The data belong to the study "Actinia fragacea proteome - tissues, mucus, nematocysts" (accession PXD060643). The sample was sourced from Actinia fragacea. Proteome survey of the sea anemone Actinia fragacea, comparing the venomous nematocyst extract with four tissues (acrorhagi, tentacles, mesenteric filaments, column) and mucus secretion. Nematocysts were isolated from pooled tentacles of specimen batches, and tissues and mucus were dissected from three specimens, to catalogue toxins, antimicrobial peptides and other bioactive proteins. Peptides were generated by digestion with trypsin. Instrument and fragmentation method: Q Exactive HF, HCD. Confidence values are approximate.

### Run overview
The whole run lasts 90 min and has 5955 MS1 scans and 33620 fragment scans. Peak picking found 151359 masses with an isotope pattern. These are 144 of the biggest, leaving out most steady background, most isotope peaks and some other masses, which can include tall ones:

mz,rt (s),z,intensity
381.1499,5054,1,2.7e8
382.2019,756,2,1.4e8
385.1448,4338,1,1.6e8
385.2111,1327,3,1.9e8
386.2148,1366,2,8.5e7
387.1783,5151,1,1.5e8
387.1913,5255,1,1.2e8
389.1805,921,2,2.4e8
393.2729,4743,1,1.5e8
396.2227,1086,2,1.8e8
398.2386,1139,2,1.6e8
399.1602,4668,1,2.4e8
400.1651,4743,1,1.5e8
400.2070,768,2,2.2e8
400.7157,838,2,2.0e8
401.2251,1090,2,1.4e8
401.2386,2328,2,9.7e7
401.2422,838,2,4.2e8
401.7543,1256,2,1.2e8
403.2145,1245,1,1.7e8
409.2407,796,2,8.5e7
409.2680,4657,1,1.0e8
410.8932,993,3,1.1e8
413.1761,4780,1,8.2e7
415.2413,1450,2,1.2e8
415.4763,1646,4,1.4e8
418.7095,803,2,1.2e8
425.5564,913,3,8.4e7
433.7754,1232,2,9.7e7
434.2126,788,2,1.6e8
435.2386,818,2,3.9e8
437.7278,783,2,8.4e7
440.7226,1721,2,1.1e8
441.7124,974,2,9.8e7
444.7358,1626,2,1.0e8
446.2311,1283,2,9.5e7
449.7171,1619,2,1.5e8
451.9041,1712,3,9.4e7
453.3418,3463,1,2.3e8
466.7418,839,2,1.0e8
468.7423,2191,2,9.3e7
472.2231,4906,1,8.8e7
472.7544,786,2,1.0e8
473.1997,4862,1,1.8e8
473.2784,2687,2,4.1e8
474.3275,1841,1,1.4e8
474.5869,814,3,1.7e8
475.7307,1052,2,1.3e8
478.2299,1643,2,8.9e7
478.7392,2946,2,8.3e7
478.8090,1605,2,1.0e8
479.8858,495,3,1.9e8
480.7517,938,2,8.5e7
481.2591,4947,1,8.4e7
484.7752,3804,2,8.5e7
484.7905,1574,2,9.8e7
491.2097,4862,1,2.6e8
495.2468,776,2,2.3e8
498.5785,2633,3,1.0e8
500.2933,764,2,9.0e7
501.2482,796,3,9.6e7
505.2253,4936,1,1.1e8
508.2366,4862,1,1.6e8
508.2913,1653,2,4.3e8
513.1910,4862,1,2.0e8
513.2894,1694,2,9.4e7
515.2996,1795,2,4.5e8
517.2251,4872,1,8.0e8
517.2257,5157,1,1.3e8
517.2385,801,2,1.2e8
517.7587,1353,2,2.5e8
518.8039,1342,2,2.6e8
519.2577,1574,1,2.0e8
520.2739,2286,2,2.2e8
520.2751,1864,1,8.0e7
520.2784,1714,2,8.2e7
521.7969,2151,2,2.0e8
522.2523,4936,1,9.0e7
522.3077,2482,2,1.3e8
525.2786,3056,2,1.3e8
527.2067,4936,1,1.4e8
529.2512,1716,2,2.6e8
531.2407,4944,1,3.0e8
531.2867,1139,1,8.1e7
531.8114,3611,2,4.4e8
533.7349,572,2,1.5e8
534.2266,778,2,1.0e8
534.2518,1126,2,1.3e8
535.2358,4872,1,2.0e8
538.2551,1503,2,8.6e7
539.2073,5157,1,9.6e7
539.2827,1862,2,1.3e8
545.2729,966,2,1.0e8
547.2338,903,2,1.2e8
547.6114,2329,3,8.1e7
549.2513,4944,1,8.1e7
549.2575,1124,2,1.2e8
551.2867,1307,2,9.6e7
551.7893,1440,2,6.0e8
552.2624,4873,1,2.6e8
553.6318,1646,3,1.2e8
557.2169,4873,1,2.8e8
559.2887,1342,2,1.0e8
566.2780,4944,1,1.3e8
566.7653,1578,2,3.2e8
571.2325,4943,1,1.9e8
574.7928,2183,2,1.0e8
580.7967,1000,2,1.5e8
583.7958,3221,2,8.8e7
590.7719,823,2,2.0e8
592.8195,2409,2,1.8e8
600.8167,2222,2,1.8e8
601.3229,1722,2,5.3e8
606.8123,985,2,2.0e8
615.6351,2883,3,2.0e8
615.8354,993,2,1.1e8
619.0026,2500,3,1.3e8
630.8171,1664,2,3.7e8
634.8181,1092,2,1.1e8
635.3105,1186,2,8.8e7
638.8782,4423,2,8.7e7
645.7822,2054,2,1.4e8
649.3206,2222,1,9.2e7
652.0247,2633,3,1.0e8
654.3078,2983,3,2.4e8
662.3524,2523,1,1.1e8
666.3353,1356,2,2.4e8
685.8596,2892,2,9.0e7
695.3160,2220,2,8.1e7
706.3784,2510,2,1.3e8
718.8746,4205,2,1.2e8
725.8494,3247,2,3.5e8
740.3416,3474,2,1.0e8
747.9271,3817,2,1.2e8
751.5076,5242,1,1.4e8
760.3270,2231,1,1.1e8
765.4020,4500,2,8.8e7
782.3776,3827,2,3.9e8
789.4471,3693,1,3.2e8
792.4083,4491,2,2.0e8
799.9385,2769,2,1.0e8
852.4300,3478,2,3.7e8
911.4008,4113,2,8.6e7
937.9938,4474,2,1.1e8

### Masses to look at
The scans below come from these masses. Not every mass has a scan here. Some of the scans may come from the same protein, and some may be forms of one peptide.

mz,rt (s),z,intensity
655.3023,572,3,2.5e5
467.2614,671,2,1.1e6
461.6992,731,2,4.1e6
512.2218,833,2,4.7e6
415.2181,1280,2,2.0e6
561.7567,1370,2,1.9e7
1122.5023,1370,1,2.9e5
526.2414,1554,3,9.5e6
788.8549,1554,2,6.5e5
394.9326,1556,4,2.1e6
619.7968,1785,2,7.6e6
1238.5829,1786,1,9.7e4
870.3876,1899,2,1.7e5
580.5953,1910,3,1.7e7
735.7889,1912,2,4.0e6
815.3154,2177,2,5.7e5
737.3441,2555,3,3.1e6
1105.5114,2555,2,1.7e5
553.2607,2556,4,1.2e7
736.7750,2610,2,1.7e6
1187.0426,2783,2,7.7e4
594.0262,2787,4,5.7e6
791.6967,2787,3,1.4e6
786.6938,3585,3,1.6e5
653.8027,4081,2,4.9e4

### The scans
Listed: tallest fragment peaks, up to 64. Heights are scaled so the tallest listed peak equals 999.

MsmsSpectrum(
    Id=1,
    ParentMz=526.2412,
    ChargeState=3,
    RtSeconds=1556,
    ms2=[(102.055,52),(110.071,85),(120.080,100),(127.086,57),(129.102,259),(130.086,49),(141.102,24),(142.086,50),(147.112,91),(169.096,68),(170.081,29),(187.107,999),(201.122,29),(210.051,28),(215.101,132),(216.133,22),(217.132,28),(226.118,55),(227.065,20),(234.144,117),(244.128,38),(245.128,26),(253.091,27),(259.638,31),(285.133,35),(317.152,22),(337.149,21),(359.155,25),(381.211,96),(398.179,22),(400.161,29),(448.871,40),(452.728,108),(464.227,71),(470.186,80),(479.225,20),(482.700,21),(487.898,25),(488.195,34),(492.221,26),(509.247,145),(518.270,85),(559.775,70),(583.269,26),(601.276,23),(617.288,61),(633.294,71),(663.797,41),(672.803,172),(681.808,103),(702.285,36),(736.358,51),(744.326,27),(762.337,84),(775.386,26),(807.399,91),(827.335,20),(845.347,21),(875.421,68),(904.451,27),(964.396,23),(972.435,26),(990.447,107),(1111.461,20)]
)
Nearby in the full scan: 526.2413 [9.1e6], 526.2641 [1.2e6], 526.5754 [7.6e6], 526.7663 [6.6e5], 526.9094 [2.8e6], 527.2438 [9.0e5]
Marked peaks: y1 +K = 147.112, y2 +S = 234.144, y3 +F = 381.211, y4 +H = 518.270, y4 2+ = 259.638, y5 +D = 633.294, y5 2+ = 317.152, y6 +E = 762.337, y7 +L = 875.421, y8 +D = 990.447, y9 2+ +K = 559.775, y10 2+ +D = 617.288, y11 2+ +E = 681.808, y12 3+ +V = 487.898, b2 +DV = 215.101, b6 = 702.285, y1-H2O = 129.102, y1-NH3 = 130.086, y2-H2O = 216.133, y6-H2O = 744.326, y8-H2O = 972.435, y11-H2O 2+ = 672.803, b5-H2O 2+ = 285.133, a2 = 187.107, internal-DK = 244.128, internal-DH = 253.091, internal-DKD = 359.155, internal-DHF = 400.161, internal-EDKD = 488.195, Imm-E = 102.055, Imm-H = 110.071, Imm-F = 120.080
Peptide: DVEDKDLEDHFSK (99%)
Protein: Glycine-rich RNA-binding protein-like isoform X1 (LOC116299049, A0A6P8I4P7, Actinia tenebrosa)

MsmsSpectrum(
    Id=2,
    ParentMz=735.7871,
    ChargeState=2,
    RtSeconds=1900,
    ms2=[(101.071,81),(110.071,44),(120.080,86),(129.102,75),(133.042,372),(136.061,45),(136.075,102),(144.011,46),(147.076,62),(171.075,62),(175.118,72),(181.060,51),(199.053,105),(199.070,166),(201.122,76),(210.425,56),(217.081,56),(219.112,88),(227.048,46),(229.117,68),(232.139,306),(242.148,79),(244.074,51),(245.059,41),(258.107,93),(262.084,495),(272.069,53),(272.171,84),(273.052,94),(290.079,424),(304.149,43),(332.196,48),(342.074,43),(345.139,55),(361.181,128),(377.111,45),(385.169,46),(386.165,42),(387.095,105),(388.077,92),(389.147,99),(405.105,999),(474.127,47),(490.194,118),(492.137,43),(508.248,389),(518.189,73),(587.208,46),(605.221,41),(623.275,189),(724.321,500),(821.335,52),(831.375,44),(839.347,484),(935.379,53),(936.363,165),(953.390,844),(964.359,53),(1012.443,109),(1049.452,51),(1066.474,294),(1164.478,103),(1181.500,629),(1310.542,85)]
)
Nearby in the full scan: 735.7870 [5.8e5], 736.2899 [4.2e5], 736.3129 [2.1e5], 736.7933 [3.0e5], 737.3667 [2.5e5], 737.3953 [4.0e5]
Marked peaks: y1 +R = 175.118, y2 +G = 232.139, y3 +E = 361.181, y4 +F = 508.248, y5 +D = 623.275, y6 +T = 724.321, y7 +D = 839.347, y8 +N = 953.390, y9 +L = 1066.474, y10 +D = 1181.500, y11 +E = 1310.542, b2 +C(+57.02)E = 290.079, b3 +D = 405.105, b4 +L = 518.189, y7-H2O = 821.335, y8-H2O = 935.379, y8-NH3 = 936.363, y9-NH3 = 1049.452, y10-NH3 = 1164.478, b2-H2O = 272.069, b3-H2O = 387.095, a1 = 133.042, a2 = 262.084, a3 = 377.111, a4 = 490.194, internal-DT-H2O = 199.070, internal-DL-CO = 201.122, internal-DT = 217.081, internal-DL = 229.117, Imm-F = 120.080
Peptide: C(+57.02)EDLNDTDFEGR (99%)
Protein: Glycine-rich RNA-binding protein-like isoform X1 (LOC116299049, A0A6P8I4P7, Actinia tenebrosa)

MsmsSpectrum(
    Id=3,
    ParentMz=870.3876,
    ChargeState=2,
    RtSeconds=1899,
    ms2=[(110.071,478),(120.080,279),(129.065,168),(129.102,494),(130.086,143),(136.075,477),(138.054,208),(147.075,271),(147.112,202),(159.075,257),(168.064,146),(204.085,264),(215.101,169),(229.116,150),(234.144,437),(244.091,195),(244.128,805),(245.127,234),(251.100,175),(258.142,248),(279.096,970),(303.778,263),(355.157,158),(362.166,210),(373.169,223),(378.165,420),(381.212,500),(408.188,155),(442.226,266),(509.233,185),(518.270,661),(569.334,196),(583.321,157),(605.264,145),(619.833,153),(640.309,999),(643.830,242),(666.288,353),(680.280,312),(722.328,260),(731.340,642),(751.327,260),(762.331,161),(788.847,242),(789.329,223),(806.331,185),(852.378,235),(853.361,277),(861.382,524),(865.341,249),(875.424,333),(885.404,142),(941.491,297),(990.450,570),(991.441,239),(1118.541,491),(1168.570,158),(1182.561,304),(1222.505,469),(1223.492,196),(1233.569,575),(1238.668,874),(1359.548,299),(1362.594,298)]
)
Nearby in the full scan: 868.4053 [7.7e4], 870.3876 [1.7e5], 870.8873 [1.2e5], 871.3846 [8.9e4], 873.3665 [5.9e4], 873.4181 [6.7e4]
Compared with scan 1, this peptide measures about 163.06 Da heavier. The peaks in common include that scan's y1, y2, y3, y4, y6, y7 and y8. Shifted by that mass: that scan's b2 to 378.165 (b3 here), b6 to 865.341 (b7 here).
Marked peaks: y1 +K = 147.112, y2 +S = 234.144, y3 +F = 381.212, y4 +H = 518.270, y6 +ED = 762.331, y7 +L = 875.424, y8 +D = 990.450, y9 +K = 1118.541, y10 +D = 1233.569, y11 +E = 1362.594, y12 2+ +V = 731.340, y13 2+ +D = 788.847, b2 +YD = 279.096, b3 +V = 378.165, b7 = 865.341, b10 +LED = 1222.505, b11 +H = 1359.548, b11 2+ = 680.280, y1-H2O = 129.102, y1-NH3 = 130.086, y12-H2O 2+ = 722.328, a2 = 251.100, p-H2O 2+ = 861.382, internal-DV = 215.101, internal-VE = 229.116, internal-DK = 244.128, internal-EDK-H2O = 355.157, internal-EDK = 373.169, Imm-H = 110.071, Imm-F = 120.080, Imm-Y = 136.075
Peptide: YDVEDKDLEDHFSK (99%)
Protein: Glycine-rich RNA-binding protein-like isoform X1 (LOC116299049, A0A6P8I4P7, Actinia tenebrosa)

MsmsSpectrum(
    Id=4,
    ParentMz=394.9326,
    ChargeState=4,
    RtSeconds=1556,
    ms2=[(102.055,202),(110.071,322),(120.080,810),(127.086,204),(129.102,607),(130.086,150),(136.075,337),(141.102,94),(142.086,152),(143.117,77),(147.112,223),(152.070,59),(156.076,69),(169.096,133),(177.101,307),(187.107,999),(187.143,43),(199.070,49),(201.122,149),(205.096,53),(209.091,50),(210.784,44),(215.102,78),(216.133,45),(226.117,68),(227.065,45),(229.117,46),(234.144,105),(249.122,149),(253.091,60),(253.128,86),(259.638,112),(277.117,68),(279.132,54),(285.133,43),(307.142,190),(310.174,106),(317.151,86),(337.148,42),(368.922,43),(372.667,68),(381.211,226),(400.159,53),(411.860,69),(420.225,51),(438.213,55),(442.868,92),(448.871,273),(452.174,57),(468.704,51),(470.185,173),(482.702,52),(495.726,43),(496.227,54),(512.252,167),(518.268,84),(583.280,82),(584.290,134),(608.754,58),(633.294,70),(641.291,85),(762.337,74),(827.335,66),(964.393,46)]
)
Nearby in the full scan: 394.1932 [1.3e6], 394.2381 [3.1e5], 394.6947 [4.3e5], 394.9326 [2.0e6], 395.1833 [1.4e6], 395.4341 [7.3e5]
The same neutral mass as scan 1, in a different charge state and at about the same time. Recurring here: scan 1's y1, y2, y3, y4, y4 2+, y5, y5 2+ and y6.
Marked peaks: y1 +K = 147.112, y2 +S = 234.144, y3 +F = 381.211, y4 +H = 518.268, y4 2+ = 259.638, y5 +D = 633.294, y5 2+ = 317.151, y6 +E = 762.337, y7 2+ +L = 438.213, y8 2+ +D = 495.726, y10 3+ +DK = 411.860, b2 +DV = 215.102, y1-H2O = 129.102, y1-NH3 = 130.086, y2-H2O = 216.133, y6-H2O 2+ = 372.667, b5-H2O 2+ = 285.133, a2 = 187.107, internal-VE-CO = 201.122, internal-VE = 229.117, internal-DH = 253.091, internal-DHF = 400.159, Imm-E = 102.055, Imm-H = 110.071, Imm-F = 120.080, y8 2+ isotope = 496.227
Peptide: DVEDKDLEDHFSK (99%)
Protein: Glycine-rich RNA-binding protein-like isoform X1 (LOC116299049, A0A6P8I4P7, Actinia tenebrosa)

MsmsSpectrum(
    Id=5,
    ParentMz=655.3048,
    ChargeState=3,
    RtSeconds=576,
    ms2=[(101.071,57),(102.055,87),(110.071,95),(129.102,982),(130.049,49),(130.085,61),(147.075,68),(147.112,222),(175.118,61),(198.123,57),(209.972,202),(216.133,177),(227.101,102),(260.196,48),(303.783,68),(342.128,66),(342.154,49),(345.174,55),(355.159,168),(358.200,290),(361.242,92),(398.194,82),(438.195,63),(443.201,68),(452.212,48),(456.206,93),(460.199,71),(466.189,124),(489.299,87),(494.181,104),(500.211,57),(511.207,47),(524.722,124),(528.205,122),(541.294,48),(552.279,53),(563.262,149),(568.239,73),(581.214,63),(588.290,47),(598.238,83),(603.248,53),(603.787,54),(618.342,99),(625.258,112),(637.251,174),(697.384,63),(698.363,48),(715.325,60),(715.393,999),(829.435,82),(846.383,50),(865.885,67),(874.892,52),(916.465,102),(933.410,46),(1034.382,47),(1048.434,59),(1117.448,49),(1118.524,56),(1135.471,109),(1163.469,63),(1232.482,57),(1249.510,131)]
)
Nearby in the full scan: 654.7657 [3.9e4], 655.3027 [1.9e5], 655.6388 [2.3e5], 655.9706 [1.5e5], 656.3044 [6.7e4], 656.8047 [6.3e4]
Marked peaks: y1 +K = 147.112, y2 +I = 260.196, y3 +T = 361.242, y4 +Q = 489.299, y5 +E = 618.342, y6 +P = 715.393, y6 2+ = 358.200, y7 +N = 829.435, y8 +S = 916.465, y10 +SN(+0.98) = 1118.524, b7 = 846.383, b8 +S = 933.410, b9 +N(+0.98) = 1048.434, b9 2+ = 524.722, b10 +S = 1135.471, b10 2+ = 568.239, b11 +N = 1249.510, b11 2+ = 625.258, y1-H2O = 129.102, y1-NH3 = 130.085, y6-H2O = 697.384, y6-NH3 = 698.363, b10-H2O = 1117.448, b11-NH3 = 1232.482, internal-PE = 227.101, internal-KES = 345.174, internal-PEQ = 355.159, internal-PEQT = 456.206, internal-KESN(+0.98) = 460.199, Imm-Q = 101.071, Imm-E = 102.055
Peptide: SEEDKKESN(+0.98)SNPEQTIK (99%)
Protein: Synaptic functional regulator FMR1-like (LOC116294083, A0A6P8HXS9, Actinia tenebrosa)

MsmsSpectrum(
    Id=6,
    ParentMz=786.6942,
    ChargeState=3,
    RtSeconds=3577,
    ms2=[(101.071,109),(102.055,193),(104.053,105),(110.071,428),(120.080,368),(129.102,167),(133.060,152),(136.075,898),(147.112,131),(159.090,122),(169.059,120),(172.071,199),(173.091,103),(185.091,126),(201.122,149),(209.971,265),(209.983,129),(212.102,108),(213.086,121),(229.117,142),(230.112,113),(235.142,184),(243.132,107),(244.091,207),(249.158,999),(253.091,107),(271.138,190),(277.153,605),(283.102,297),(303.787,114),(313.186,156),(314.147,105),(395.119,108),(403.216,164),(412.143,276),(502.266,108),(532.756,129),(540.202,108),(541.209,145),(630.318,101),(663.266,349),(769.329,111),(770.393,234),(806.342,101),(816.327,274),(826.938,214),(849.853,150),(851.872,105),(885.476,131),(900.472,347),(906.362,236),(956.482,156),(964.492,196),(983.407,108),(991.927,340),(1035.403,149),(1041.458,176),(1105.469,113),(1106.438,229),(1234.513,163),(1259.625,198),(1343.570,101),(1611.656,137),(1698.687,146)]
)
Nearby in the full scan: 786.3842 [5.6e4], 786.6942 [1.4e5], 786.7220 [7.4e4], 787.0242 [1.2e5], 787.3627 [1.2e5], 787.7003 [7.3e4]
Marked peaks: y9 = 1105.469, y10 +E = 1234.513, y13 +YDV = 1611.656, y13 2+ = 806.342, y14 +S = 1698.687, y14 2+ = 849.853, y17 2+ +GNL = 991.927, y18 2+ +V = 1041.458, b2 +IY = 277.153, y17-NH3 2+ = 983.407, a2 = 249.158, internal-VGN = 271.138, Imm-E = 102.055, Imm-H = 110.071, Imm-F = 120.080, Imm-Y = 136.075
Peptide: IYVGNLSYDVEDKDLEDHFS (90%)
Protein: Glycine-rich RNA-binding protein-like isoform X1 (LOC116299049, A0A6P8I4P7, Actinia tenebrosa)

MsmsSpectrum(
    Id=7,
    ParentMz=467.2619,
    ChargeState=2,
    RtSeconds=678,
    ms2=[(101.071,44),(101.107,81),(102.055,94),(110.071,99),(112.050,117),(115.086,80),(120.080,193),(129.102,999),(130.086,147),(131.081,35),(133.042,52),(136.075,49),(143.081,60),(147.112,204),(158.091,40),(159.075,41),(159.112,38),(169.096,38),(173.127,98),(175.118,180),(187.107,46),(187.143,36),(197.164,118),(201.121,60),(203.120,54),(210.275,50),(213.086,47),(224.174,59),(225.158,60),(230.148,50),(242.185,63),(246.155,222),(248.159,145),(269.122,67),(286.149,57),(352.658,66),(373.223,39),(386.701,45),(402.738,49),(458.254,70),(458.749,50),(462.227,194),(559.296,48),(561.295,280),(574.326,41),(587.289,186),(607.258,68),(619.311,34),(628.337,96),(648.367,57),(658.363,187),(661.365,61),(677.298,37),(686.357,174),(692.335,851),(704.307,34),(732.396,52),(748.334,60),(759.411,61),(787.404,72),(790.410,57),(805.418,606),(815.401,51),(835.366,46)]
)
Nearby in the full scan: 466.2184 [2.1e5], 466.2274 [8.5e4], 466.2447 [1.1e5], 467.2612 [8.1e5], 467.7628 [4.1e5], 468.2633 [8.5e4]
Marked peaks: y1 +R = 175.118, y2 +A = 246.155, y4 +SE = 462.227, y5 +V = 561.295, y6 +M = 692.335, y7 +L = 805.418, b2 +KL = 242.185, b3 +M = 373.223, y1-NH3 = 158.091, y7-H2O = 787.404, b2-H2O = 224.174, b2-NH3 = 225.158, a1 = 101.107, p-H2O 2+ = 458.254, p-NH3 2+ = 458.749, Imm-E = 102.055
Peptide: KLMVSEAR (99%)
Protein: Glycine-rich RNA-binding protein-like isoform X1 (LOC116299049, A0A6P8I4P7, Actinia tenebrosa)

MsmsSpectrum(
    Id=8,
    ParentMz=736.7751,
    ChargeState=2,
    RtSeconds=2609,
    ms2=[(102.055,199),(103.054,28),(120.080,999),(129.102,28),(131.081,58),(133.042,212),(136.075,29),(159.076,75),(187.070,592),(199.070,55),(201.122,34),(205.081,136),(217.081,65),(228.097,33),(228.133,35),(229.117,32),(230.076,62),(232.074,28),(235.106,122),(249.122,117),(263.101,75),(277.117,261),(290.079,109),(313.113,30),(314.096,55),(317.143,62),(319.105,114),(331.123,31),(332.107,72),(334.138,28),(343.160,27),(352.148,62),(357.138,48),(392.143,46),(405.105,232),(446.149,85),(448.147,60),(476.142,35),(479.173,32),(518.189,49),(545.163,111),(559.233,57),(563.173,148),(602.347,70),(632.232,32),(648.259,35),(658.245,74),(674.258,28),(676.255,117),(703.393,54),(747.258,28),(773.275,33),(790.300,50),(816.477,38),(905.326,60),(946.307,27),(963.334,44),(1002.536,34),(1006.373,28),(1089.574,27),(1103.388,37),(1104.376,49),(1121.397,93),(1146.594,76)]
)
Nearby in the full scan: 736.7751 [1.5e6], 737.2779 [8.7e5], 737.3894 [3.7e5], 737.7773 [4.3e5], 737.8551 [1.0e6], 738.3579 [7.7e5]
Marked peaks: y2 +EG = 205.081, y3 +F = 352.148, b2 +SA = 159.076, b3 +C(+57.02) = 319.105, b4 +E = 448.147, b5 +D = 563.173, b6 +L = 676.255, b7 +N = 790.300, b8 +D = 905.326, b9 +T = 1006.373, b10 +D = 1121.397, y2-H2O = 187.070, y3-H2O = 334.138, b5-H2O = 545.163, b6-H2O = 658.245, b7-NH3 = 773.275, b10-H2O = 1103.388, b10-NH3 = 1104.376, a2 = 131.081, a6 = 648.259, internal-DT-H2O = 199.070, internal-DL-CO = 201.122, internal-DT = 217.081, internal-LN = 228.133, internal-DL = 229.117, internal-ND = 230.076, internal-AC(+57.02) = 232.074, internal-DF-CO = 235.106, internal-FE-CO = 249.122, internal-DF = 263.101, internal-FE = 277.117, internal-C(+57.02)E = 290.079, internal-NDT-H2O = 313.113, internal-DTD-H2O = 314.096, internal-NDT = 331.123, internal-DTD = 332.107, internal-DLN = 343.160, internal-DFE = 392.143, internal-C(+57.02)ED = 405.105, internal-NDTD = 446.149, internal-AC(+57.02)ED = 476.142, internal-DTDF = 479.173, internal-C(+57.02)EDL = 518.189, Imm-E = 102.055, Imm-F = 120.080, Imm-C(cam) = 133.042
Peptide: SAC(+57.02)EDLNDTDFEG (99%)
Protein: Glycine-rich RNA-binding protein-like isoform X1 (LOC116299049, A0A6P8I4P7, Actinia tenebrosa)

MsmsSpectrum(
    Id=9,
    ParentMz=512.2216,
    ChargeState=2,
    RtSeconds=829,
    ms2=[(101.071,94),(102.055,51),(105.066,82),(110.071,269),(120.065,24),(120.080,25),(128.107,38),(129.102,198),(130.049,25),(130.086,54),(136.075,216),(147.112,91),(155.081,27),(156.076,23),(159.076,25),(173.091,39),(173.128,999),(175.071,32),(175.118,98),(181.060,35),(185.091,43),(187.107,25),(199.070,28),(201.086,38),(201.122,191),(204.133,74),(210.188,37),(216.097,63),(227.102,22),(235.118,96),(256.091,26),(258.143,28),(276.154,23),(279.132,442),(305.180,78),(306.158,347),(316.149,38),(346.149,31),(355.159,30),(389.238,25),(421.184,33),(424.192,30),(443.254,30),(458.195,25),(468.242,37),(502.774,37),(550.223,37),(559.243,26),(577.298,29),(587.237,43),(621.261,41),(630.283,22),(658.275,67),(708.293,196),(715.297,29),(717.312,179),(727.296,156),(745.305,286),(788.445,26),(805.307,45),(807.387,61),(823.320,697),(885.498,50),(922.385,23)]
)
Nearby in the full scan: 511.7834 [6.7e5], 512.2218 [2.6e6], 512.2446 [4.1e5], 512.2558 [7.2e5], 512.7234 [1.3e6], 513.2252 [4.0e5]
Marked peaks: y1 +R = 175.118, y2 +M = 306.158, y3 +D = 421.184, y4 +E = 550.223, y5 +A = 621.261, y6 +S = 708.293, y7 +D = 823.320, y8 +V = 922.385, b2 +TV = 201.122, b3 +D = 316.149, y7-H2O = 805.307, a2 = 173.128, internal-SA = 159.076, internal-AE-CO = 173.091, internal-AE = 201.086, Imm-E = 102.055
Peptide: TVDSAEDMR (99%)
Protein: Glycine-rich RNA-binding protein-like isoform X1 (LOC116299049, A0A6P8I4P7, Actinia tenebrosa)

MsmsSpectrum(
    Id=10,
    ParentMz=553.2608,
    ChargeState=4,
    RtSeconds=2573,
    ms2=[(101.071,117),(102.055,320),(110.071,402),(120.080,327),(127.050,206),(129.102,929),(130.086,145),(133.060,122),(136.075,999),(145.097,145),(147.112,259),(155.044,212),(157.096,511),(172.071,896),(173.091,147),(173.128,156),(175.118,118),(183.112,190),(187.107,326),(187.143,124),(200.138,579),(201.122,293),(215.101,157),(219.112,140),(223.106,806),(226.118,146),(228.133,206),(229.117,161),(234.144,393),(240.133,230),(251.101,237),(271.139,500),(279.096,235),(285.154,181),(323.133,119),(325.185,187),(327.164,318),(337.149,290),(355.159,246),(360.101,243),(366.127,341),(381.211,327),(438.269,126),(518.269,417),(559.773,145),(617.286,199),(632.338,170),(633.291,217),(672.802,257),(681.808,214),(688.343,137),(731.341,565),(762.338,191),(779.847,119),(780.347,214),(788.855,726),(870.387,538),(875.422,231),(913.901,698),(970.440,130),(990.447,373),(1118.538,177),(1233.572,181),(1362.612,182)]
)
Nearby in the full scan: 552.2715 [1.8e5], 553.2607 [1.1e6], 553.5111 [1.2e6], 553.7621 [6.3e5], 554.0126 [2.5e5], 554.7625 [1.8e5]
Against scan 3, the neutral mass is about 470.25 Da heavier. Recurring here: that scan's y6, y7, y8, y9, y10, y11, y12 2+ and y13 2+.
Marked peaks: y1 +K = 147.112, y2 +S = 234.144, y3 +F = 381.211, y4 +H = 518.269, y5 +D = 633.291, y6 +E = 762.338, y7 +L = 875.422, y8 +D = 990.447, y9 +K = 1118.538, y9 2+ = 559.773, y10 +D = 1233.572, y10 2+ = 617.286, y11 +E = 1362.612, y11 2+ = 681.808, y12 2+ +V = 731.341, y13 2+ +D = 788.855, y14 2+ +Y = 870.387, y15 2+ +S = 913.901, y16 2+ +L = 970.440, b2 +VG = 157.096, b3 +N = 271.139, y1-NH3 = 130.086, y11-H2O 2+ = 672.802, y13-H2O 2+ = 779.847, y13-NH3 2+ = 780.347, a2 = 129.102, internal-GN = 172.071, internal-LS-CO = 173.128, internal-LS-H2O = 183.112, internal-DV-CO = 187.107, internal-NL-CO = 200.138, internal-LS = 201.122, internal-DV = 215.101, internal-SY-CO = 223.106, internal-NL = 228.133, internal-VE = 229.117, internal-SY = 251.101, internal-YD = 279.096, internal-GNL = 285.154, internal-SYD = 366.127, Imm-E = 102.055, Imm-H = 110.071, Imm-F = 120.080, Imm-Y = 136.075
Peptide: VGNLSYDVEDKDLEDHFSK (99%)
Protein: Glycine-rich RNA-binding protein-like isoform X1 (LOC116299049, A0A6P8I4P7, Actinia tenebrosa)

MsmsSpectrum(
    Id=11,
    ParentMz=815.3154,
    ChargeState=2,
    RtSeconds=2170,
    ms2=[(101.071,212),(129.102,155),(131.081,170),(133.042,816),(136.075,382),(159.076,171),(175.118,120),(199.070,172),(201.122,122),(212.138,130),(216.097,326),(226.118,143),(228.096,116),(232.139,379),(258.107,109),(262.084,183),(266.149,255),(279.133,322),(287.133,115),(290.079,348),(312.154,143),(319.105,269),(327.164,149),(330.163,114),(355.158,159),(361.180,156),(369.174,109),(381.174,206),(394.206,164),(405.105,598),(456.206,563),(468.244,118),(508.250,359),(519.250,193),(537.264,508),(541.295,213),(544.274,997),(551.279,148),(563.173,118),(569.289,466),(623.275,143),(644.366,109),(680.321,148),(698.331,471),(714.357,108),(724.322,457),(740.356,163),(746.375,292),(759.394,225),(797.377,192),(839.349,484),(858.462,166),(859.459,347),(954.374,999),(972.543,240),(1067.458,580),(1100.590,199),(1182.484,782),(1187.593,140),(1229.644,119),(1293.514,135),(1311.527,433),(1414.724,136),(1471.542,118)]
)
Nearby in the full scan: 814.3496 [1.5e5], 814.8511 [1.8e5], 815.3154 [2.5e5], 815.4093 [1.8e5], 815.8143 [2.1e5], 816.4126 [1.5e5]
Relative to scan 8, the neutral mass is about 157.08 Da heavier. Recurring here: scan 8's b2, b3 and b5.
Marked peaks: y1 +R = 175.118, y2 +G = 232.139, y3 +E = 361.180, y4 +F = 508.250, y5 +D = 623.275, y6 +T = 724.322, y7 +D = 839.349, y8 +N(+0.98) = 954.374, y9 +L = 1067.458, y10 +D = 1182.484, y11 +E = 1311.527, b2 +SA = 159.076, b3 +C(+57.02) = 319.105, b5 +ED = 563.173, y11-H2O = 1293.514, a2 = 131.081, internal-C(+57.02)ED = 405.105, Imm-C(cam) = 133.042
Peptide: SAC(+57.02)EDLN(+0.98)DTDFEGR (99%)
Protein: Glycine-rich RNA-binding protein-like isoform X1 (LOC116299049, A0A6P8I4P7, Actinia tenebrosa)

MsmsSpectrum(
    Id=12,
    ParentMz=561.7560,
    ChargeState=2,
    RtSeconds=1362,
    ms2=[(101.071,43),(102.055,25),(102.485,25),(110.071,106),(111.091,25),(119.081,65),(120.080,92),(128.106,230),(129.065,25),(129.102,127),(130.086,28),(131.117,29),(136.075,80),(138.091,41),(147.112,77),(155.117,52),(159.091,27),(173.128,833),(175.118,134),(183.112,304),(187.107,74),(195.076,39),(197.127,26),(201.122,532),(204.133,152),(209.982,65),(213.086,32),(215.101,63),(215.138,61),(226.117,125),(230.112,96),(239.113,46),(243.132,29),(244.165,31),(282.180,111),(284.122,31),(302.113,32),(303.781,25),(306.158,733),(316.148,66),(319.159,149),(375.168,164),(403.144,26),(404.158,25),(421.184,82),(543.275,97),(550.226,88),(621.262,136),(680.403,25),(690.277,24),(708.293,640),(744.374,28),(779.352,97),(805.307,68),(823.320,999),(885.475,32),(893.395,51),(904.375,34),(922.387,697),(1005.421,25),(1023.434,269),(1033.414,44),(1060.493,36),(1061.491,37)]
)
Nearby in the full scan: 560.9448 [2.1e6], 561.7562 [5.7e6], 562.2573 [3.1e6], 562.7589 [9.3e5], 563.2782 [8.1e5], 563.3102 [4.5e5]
Compared with scan 9, this peptide measures about 99.07 Da heavier. The peaks in common include scan 9's y1, y2, y3, y4, y5, y6, y7 and y8.
Marked peaks: y1 +R = 175.118, y2 +M = 306.158, y3 +D = 421.184, y4 +E = 550.226, y5 +A = 621.262, y6 +S = 708.293, y7 +D = 823.320, y8 +V = 922.387, y9 +T = 1023.434, b2 +VT = 201.122, y3-NH3 = 404.158, y6-H2O = 690.277, y7-H2O = 805.307, y8-H2O = 904.375, y9-H2O = 1005.421, b2-H2O = 183.112, b3-H2O = 282.180, a2 = 173.128, internal-VD-CO = 187.107, internal-VD = 215.101, internal-TVD = 316.148, internal-DSAE = 403.144, Imm-E = 102.055
Peptide: VTVDSAEDMR (99%)
Protein: Glycine-rich RNA-binding protein-like isoform X1 (LOC116299049, A0A6P8I4P7, Actinia tenebrosa)

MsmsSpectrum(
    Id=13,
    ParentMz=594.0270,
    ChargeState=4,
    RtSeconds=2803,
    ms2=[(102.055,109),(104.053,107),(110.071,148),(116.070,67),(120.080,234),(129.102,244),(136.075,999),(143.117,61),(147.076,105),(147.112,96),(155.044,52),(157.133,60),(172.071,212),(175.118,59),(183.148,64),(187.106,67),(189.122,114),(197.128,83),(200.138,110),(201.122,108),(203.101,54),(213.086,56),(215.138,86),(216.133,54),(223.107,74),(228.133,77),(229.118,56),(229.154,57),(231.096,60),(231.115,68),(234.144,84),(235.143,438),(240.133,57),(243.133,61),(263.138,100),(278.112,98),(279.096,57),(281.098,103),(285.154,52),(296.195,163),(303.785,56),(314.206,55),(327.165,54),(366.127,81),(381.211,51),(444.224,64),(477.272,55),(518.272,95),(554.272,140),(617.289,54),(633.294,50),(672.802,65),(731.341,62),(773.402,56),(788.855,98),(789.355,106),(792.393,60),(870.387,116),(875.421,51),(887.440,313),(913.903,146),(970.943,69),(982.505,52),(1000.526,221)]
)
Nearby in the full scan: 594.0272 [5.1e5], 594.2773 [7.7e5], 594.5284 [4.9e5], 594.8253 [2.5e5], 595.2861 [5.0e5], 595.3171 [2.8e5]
Against scan 10, the neutral mass is about 163.06 Da heavier. Recurring here: scan 10's y4, y5, y7, y10 2+, y12 2+, y13 2+, y14 2+ and y15 2+.
Marked peaks: y1 +K = 147.112, y2 +S = 234.144, y3 +F = 381.211, y4 +H = 518.272, y5 +D = 633.294, y7 +LE = 875.421, y10 2+ +DKD = 617.289, y12 2+ +VE = 731.341, y13 2+ +D = 788.855, y14 2+ +Y = 870.387, y15 2+ +S = 913.903, b2 +YV = 263.138, y1-H2O = 129.102, y2-H2O = 216.133, y11-H2O 2+ = 672.802, a2 = 235.143, internal-GN = 172.071, internal-NL-CO = 200.138, internal-LS = 201.122, internal-LE-CO = 215.138, internal-NL = 228.133, internal-VE = 229.118, internal-LE = 243.133, internal-YD = 279.096, internal-GNL = 285.154, internal-SYD = 366.127, Imm-E = 102.055, Imm-H = 110.071, Imm-F = 120.080, Imm-Y = 136.075, y13 2+ isotope = 789.355
Peptide: YVGNLSYDVEDKDLEDHFSK (99%)
Protein: Glycine-rich RNA-binding protein-like isoform X1 (LOC116299049, A0A6P8I4P7, Actinia tenebrosa)

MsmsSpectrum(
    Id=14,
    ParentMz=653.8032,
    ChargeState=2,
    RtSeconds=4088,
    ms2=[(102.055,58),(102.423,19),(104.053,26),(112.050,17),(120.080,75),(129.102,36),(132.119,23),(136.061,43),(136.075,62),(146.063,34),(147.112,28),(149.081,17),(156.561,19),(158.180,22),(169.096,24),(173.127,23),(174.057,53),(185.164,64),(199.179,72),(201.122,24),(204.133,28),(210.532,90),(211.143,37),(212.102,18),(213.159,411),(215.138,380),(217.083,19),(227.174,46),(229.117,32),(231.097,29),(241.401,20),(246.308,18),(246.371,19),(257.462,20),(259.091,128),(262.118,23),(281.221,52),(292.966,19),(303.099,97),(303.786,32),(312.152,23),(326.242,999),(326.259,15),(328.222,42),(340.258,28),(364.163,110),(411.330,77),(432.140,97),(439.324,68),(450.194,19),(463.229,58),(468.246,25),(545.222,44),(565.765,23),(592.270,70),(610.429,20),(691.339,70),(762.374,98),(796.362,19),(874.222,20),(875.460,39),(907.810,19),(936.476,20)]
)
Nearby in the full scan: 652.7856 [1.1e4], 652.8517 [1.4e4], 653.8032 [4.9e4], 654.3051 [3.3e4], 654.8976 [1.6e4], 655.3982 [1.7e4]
Marked peaks: y1 +K = 147.112, y2 +G = 204.133, y3 +C(+57.02) = 364.163, y4 +V = 463.229, y5 +E = 592.270, y6 +V = 691.339, y7 +A = 762.374, y8 +L = 875.460, b1 +(+42.01)-M = 174.057, b2 +E = 303.099, b3 +E = 432.140, b4 +L = 545.222, y1-H2O = 129.102, a1 = 146.063, Imm-E = 102.055, Imm-M = 104.053
Peptide: (+42.01)-MEELAVEVC(+57.02)GK (99%)
Protein: Synaptic functional regulator FMR1-like (LOC116294083, A0A6P8HXS9, Actinia tenebrosa)

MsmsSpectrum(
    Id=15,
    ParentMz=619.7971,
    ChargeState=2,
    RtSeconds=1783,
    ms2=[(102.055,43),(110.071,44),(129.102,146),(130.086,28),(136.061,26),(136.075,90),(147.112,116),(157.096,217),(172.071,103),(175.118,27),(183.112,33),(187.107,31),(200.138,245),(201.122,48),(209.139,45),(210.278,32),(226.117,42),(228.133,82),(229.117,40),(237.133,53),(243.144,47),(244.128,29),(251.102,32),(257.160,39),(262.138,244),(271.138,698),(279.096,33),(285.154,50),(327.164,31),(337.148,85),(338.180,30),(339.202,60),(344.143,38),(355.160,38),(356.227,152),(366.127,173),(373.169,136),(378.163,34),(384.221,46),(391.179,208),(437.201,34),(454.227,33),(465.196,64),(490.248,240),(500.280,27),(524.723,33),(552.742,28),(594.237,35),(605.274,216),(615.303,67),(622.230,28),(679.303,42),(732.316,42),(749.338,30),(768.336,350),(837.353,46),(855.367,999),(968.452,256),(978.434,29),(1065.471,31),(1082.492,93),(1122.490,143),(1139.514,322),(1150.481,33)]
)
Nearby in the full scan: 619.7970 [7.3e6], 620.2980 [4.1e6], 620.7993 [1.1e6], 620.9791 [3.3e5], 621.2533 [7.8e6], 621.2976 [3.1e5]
Against scan 10, this peptide measures about 971.43 Da lighter. The peaks in common include scan 10's b2, b3 and y1. Moved by the same mass: that scan's y10 to 262.138 (y2 here), y11 to 391.179 (y3 here).
Marked peaks: y1 +K = 147.112, y2 +D = 262.138, y3 +E = 391.179, y4 +V = 490.248, y5 +D = 605.274, y6 +Y = 768.336, y7 +S = 855.367, y8 +L = 968.452, y9 +N = 1082.492, y10 +G = 1139.514, b2 +VG = 157.096, b3 +N = 271.138, b4 +L = 384.221, b7 +SYD = 749.338, y1-NH3 = 130.086, y2-H2O = 244.128, y3-H2O = 373.169, y7-H2O = 837.353, y9-NH3 = 1065.471, y10-NH3 = 1122.490, b5-NH3 = 454.227, b7-NH3 = 732.316, a2 = 129.102, a3 = 243.144, a4 = 356.227, internal-GN = 172.071, internal-LS-H2O = 183.112, internal-NL-CO = 200.138, internal-LS = 201.122, internal-NL = 228.133, internal-VE = 229.117, internal-SY = 251.102, internal-YD = 279.096, internal-GNL = 285.154, internal-DVE = 344.143, internal-SYD = 366.127, internal-YDV = 378.163, internal-SYDV = 465.196, Imm-E = 102.055, Imm-Y = 136.075
Peptide: VGNLSYDVEDK (99%)
Protein: Glycine-rich RNA-binding protein-like isoform X1 (LOC116299049, A0A6P8I4P7, Actinia tenebrosa)

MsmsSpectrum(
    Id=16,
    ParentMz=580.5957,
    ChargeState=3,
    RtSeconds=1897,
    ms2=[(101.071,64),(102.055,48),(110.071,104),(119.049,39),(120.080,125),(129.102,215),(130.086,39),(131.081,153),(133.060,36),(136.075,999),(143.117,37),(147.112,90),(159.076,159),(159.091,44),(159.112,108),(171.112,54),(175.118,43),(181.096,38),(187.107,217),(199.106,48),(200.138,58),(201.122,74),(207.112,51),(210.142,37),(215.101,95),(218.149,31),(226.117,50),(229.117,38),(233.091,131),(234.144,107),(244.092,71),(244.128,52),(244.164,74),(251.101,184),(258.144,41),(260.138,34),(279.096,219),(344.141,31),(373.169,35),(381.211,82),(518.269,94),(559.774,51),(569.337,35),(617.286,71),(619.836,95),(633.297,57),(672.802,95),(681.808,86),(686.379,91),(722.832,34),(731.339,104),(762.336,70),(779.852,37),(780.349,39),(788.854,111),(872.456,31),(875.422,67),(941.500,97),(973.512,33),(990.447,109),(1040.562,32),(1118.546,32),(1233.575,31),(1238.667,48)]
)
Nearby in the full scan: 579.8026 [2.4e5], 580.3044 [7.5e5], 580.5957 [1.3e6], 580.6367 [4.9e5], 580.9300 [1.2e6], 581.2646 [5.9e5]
Same neutral mass as scan 3, in a different charge state and at about the same time. Shared peaks include scan 3's y4, y6, y7, y8, y9, y10, y12 2+ and y13 2+.
Marked peaks: y1 +K = 147.112, y2 +S = 234.144, y3 +F = 381.211, y4 +H = 518.269, y5 +D = 633.297, y6 +E = 762.336, y7 +L = 875.422, y8 +D = 990.447, y9 +K = 1118.546, y9 2+ = 559.774, y10 +D = 1233.575, y10 2+ = 617.286, y11 2+ +E = 681.808, y12 2+ +V = 731.339, y13 2+ +D = 788.854, b2 +YD = 279.096, y1-H2O = 129.102, y1-NH3 = 130.086, y11-H2O 2+ = 672.802, y12-NH3 2+ = 722.832, y13-H2O 2+ = 779.852, y13-NH3 2+ = 780.349, a2 = 251.101, internal-DV-CO = 187.107, internal-VE-CO = 201.122, internal-DV = 215.101, internal-VE = 229.117, internal-DK = 244.128, internal-DVE = 344.141, internal-EDK = 373.169, Imm-E = 102.055, Imm-H = 110.071, Imm-F = 120.080, Imm-Y = 136.075
Peptide: YDVEDKDLEDHFSK (99%)
Protein: Glycine-rich RNA-binding protein-like isoform X1 (LOC116299049, A0A6P8I4P7, Actinia tenebrosa)

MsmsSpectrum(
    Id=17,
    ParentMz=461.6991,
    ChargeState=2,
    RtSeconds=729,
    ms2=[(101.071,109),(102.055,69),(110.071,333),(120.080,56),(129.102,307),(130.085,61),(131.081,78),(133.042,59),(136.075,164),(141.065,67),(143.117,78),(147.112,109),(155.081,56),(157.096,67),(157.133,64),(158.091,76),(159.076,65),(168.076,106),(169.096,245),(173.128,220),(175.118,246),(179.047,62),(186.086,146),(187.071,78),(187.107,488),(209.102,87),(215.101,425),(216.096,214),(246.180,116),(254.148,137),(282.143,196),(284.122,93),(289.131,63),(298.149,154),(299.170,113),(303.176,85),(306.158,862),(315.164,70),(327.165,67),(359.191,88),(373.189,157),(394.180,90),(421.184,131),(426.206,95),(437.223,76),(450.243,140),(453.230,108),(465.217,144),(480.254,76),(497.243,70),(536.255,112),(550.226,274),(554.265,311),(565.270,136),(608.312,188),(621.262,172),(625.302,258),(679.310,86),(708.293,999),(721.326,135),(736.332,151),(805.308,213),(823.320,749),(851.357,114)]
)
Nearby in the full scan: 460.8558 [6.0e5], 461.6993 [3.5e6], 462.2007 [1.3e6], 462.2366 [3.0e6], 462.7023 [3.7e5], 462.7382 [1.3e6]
Compared with scan 9, the neutral mass is about 101.04 Da lighter. The peaks in common include that scan's y1, y2, y3, y4, y5, y6 and y7. Moved by the same mass: that scan's b3 to 215.101 (b2 here).
Marked peaks: y1 +R = 175.118, y2 +M = 306.158, y3 +D = 421.184, y4 +E = 550.226, y5 +A = 621.262, y6 +S = 708.293, y7 +D = 823.320, b2 +VD = 215.101, y1-NH3 = 158.091, y2-NH3 = 289.131, y7-H2O = 805.308, b3-H2O = 284.122, a2 = 187.107, internal-SA-CO = 131.081, internal-SA-H2O = 141.065, internal-SA = 159.076, Imm-E = 102.055
Peptide: VDSAEDMR (99%)
Protein: Glycine-rich RNA-binding protein-like isoform X1 (LOC116299049, A0A6P8I4P7, Actinia tenebrosa)

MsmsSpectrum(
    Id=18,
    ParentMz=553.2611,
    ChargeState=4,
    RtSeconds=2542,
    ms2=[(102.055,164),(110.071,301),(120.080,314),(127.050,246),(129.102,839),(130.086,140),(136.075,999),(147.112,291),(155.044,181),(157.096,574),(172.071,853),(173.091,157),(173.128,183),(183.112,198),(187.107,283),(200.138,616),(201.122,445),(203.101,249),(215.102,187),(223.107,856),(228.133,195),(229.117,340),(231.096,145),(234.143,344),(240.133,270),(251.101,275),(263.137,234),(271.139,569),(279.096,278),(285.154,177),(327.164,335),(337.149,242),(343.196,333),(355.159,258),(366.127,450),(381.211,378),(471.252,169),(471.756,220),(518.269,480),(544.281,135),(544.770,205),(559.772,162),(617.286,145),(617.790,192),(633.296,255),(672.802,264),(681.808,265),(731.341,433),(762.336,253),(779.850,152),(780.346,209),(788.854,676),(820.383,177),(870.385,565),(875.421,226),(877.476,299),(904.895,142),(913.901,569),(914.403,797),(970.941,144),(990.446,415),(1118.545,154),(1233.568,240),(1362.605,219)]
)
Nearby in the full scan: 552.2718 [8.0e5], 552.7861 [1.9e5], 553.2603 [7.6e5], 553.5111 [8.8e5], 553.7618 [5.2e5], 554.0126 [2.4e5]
The same precursor as scan 10. The peaks in common include scan 10's y10, y10 2+, y11, y11 2+, y12 2+, y13 2+, y14 2+ and y15 2+.
Marked peaks: y1 +K = 147.112, y2 +S = 234.143, y3 +F = 381.211, y4 +H = 518.269, y5 +D = 633.296, y6 +E = 762.336, y7 +L = 875.421, y8 +D = 990.446, y9 +K = 1118.545, y9 2+ = 559.772, y10 +D = 1233.568, y10 2+ = 617.286, y11 +E = 1362.605, y11 2+ = 681.808, y12 2+ +V = 731.341, y13 2+ +D = 788.854, y14 2+ +Y = 870.385, y15 2+ +S = 913.901, b2 +VG = 157.096, b3 +N = 271.139, b5 +LS = 471.252, y1-NH3 = 130.086, y11-H2O 2+ = 672.802, y13-H2O 2+ = 779.850, y13-NH3 2+ = 780.346, y15-H2O 2+ = 904.895, a2 = 129.102, internal-GN = 172.071, internal-LS-CO = 173.128, internal-LS-H2O = 183.112, internal-DV-CO = 187.107, internal-NL-CO = 200.138, internal-LS = 201.122, internal-DV = 215.102, internal-SY-CO = 223.107, internal-NL = 228.133, internal-VE = 229.117, internal-SY = 251.101, internal-YD = 279.096, internal-GNL = 285.154, internal-SYD = 366.127, Imm-E = 102.055, Imm-H = 110.071, Imm-F = 120.080, Imm-Y = 136.075, y10 2+ isotope = 617.790, y15 2+ isotope = 914.403
Peptide: VGNLSYDVEDKDLEDHFSK (99%)
Protein: Glycine-rich RNA-binding protein-like isoform X1 (LOC116299049, A0A6P8I4P7, Actinia tenebrosa)

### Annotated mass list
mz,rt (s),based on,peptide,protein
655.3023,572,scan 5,SEEDKKESN(+0.98)SNPEQTIK,Synaptic functional regulator FMR1-like (A0A6P8HXS9)
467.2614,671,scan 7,KLMVSEAR,Glycine-rich RNA-binding protein-like isoform X1 (A0A6P8I4P7)
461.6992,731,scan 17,VDSAEDMR,Glycine-rich RNA-binding protein-like isoform X1 (A0A6P8I4P7)
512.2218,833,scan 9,TVDSAEDMR,Glycine-rich RNA-binding protein-like isoform X1 (A0A6P8I4P7)
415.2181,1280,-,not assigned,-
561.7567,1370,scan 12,VTVDSAEDMR,Glycine-rich RNA-binding protein-like isoform X1 (A0A6P8I4P7)
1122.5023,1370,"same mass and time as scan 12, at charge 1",VTVDSAEDMR,Glycine-rich RNA-binding protein-like isoform X1 (A0A6P8I4P7)
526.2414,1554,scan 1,DVEDKDLEDHFSK,Glycine-rich RNA-binding protein-like isoform X1 (A0A6P8I4P7)
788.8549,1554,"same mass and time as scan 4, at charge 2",DVEDKDLEDHFSK,Glycine-rich RNA-binding protein-like isoform X1 (A0A6P8I4P7)
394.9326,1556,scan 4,DVEDKDLEDHFSK,Glycine-rich RNA-binding protein-like isoform X1 (A0A6P8I4P7)
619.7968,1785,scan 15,VGNLSYDVEDK,Glycine-rich RNA-binding protein-like isoform X1 (A0A6P8I4P7)
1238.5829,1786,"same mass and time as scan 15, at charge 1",VGNLSYDVEDK,Glycine-rich RNA-binding protein-like isoform X1 (A0A6P8I4P7)
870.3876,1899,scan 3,YDVEDKDLEDHFSK,Glycine-rich RNA-binding protein-like isoform X1 (A0A6P8I4P7)
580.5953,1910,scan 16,YDVEDKDLEDHFSK,Glycine-rich RNA-binding protein-like isoform X1 (A0A6P8I4P7)
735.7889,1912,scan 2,C(+57.02)EDLNDTDFEGR,Glycine-rich RNA-binding protein-like isoform X1 (A0A6P8I4P7)
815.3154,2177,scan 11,SAC(+57.02)EDLN(+0.98)DTDFEGR,Glycine-rich RNA-binding protein-like isoform X1 (A0A6P8I4P7)
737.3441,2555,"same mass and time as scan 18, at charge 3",VGNLSYDVEDKDLEDHFSK,Glycine-rich RNA-binding protein-like isoform X1 (A0A6P8I4P7)
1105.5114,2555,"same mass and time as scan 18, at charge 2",VGNLSYDVEDKDLEDHFSK,Glycine-rich RNA-binding protein-like isoform X1 (A0A6P8I4P7)
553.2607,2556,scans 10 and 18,VGNLSYDVEDKDLEDHFSK,Glycine-rich RNA-binding protein-like isoform X1 (A0A6P8I4P7)
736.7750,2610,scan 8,SAC(+57.02)EDLNDTDFEG,Glycine-rich RNA-binding protein-like isoform X1 (A0A6P8I4P7)
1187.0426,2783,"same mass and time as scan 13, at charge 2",YVGNLSYDVEDKDLEDHFSK,Glycine-rich RNA-binding protein-like isoform X1 (A0A6P8I4P7)
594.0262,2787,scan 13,YVGNLSYDVEDKDLEDHFSK,Glycine-rich RNA-binding protein-like isoform X1 (A0A6P8I4P7)
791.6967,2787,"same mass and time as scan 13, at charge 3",YVGNLSYDVEDKDLEDHFSK,Glycine-rich RNA-binding protein-like isoform X1 (A0A6P8I4P7)
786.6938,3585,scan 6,IYVGNLSYDVEDKDLEDHFS,Glycine-rich RNA-binding protein-like isoform X1 (A0A6P8I4P7)
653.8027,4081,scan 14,(+42.01)-MEELAVEVC(+57.02)GK,Synaptic functional regulator FMR1-like (A0A6P8HXS9)

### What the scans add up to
- Scans 1, 2, 3, 4, 6, 7, 8, 9, 10, 11, 12, 13, 15, 16, 17 and 18: 13 peptides of Glycine-rich RNA-binding protein-like isoform X1 (LOC116299049, A0A6P8I4P7, Actinia tenebrosa). These scans cover residues 8-28 and 51-82 of its 188 residues.
- Scans 5 and 14: 2 peptides of Synaptic functional regulator FMR1-like (LOC116294083, A0A6P8HXS9, Actinia tenebrosa). These scans cover residues 1-11 and 660-676 of its 700 residues.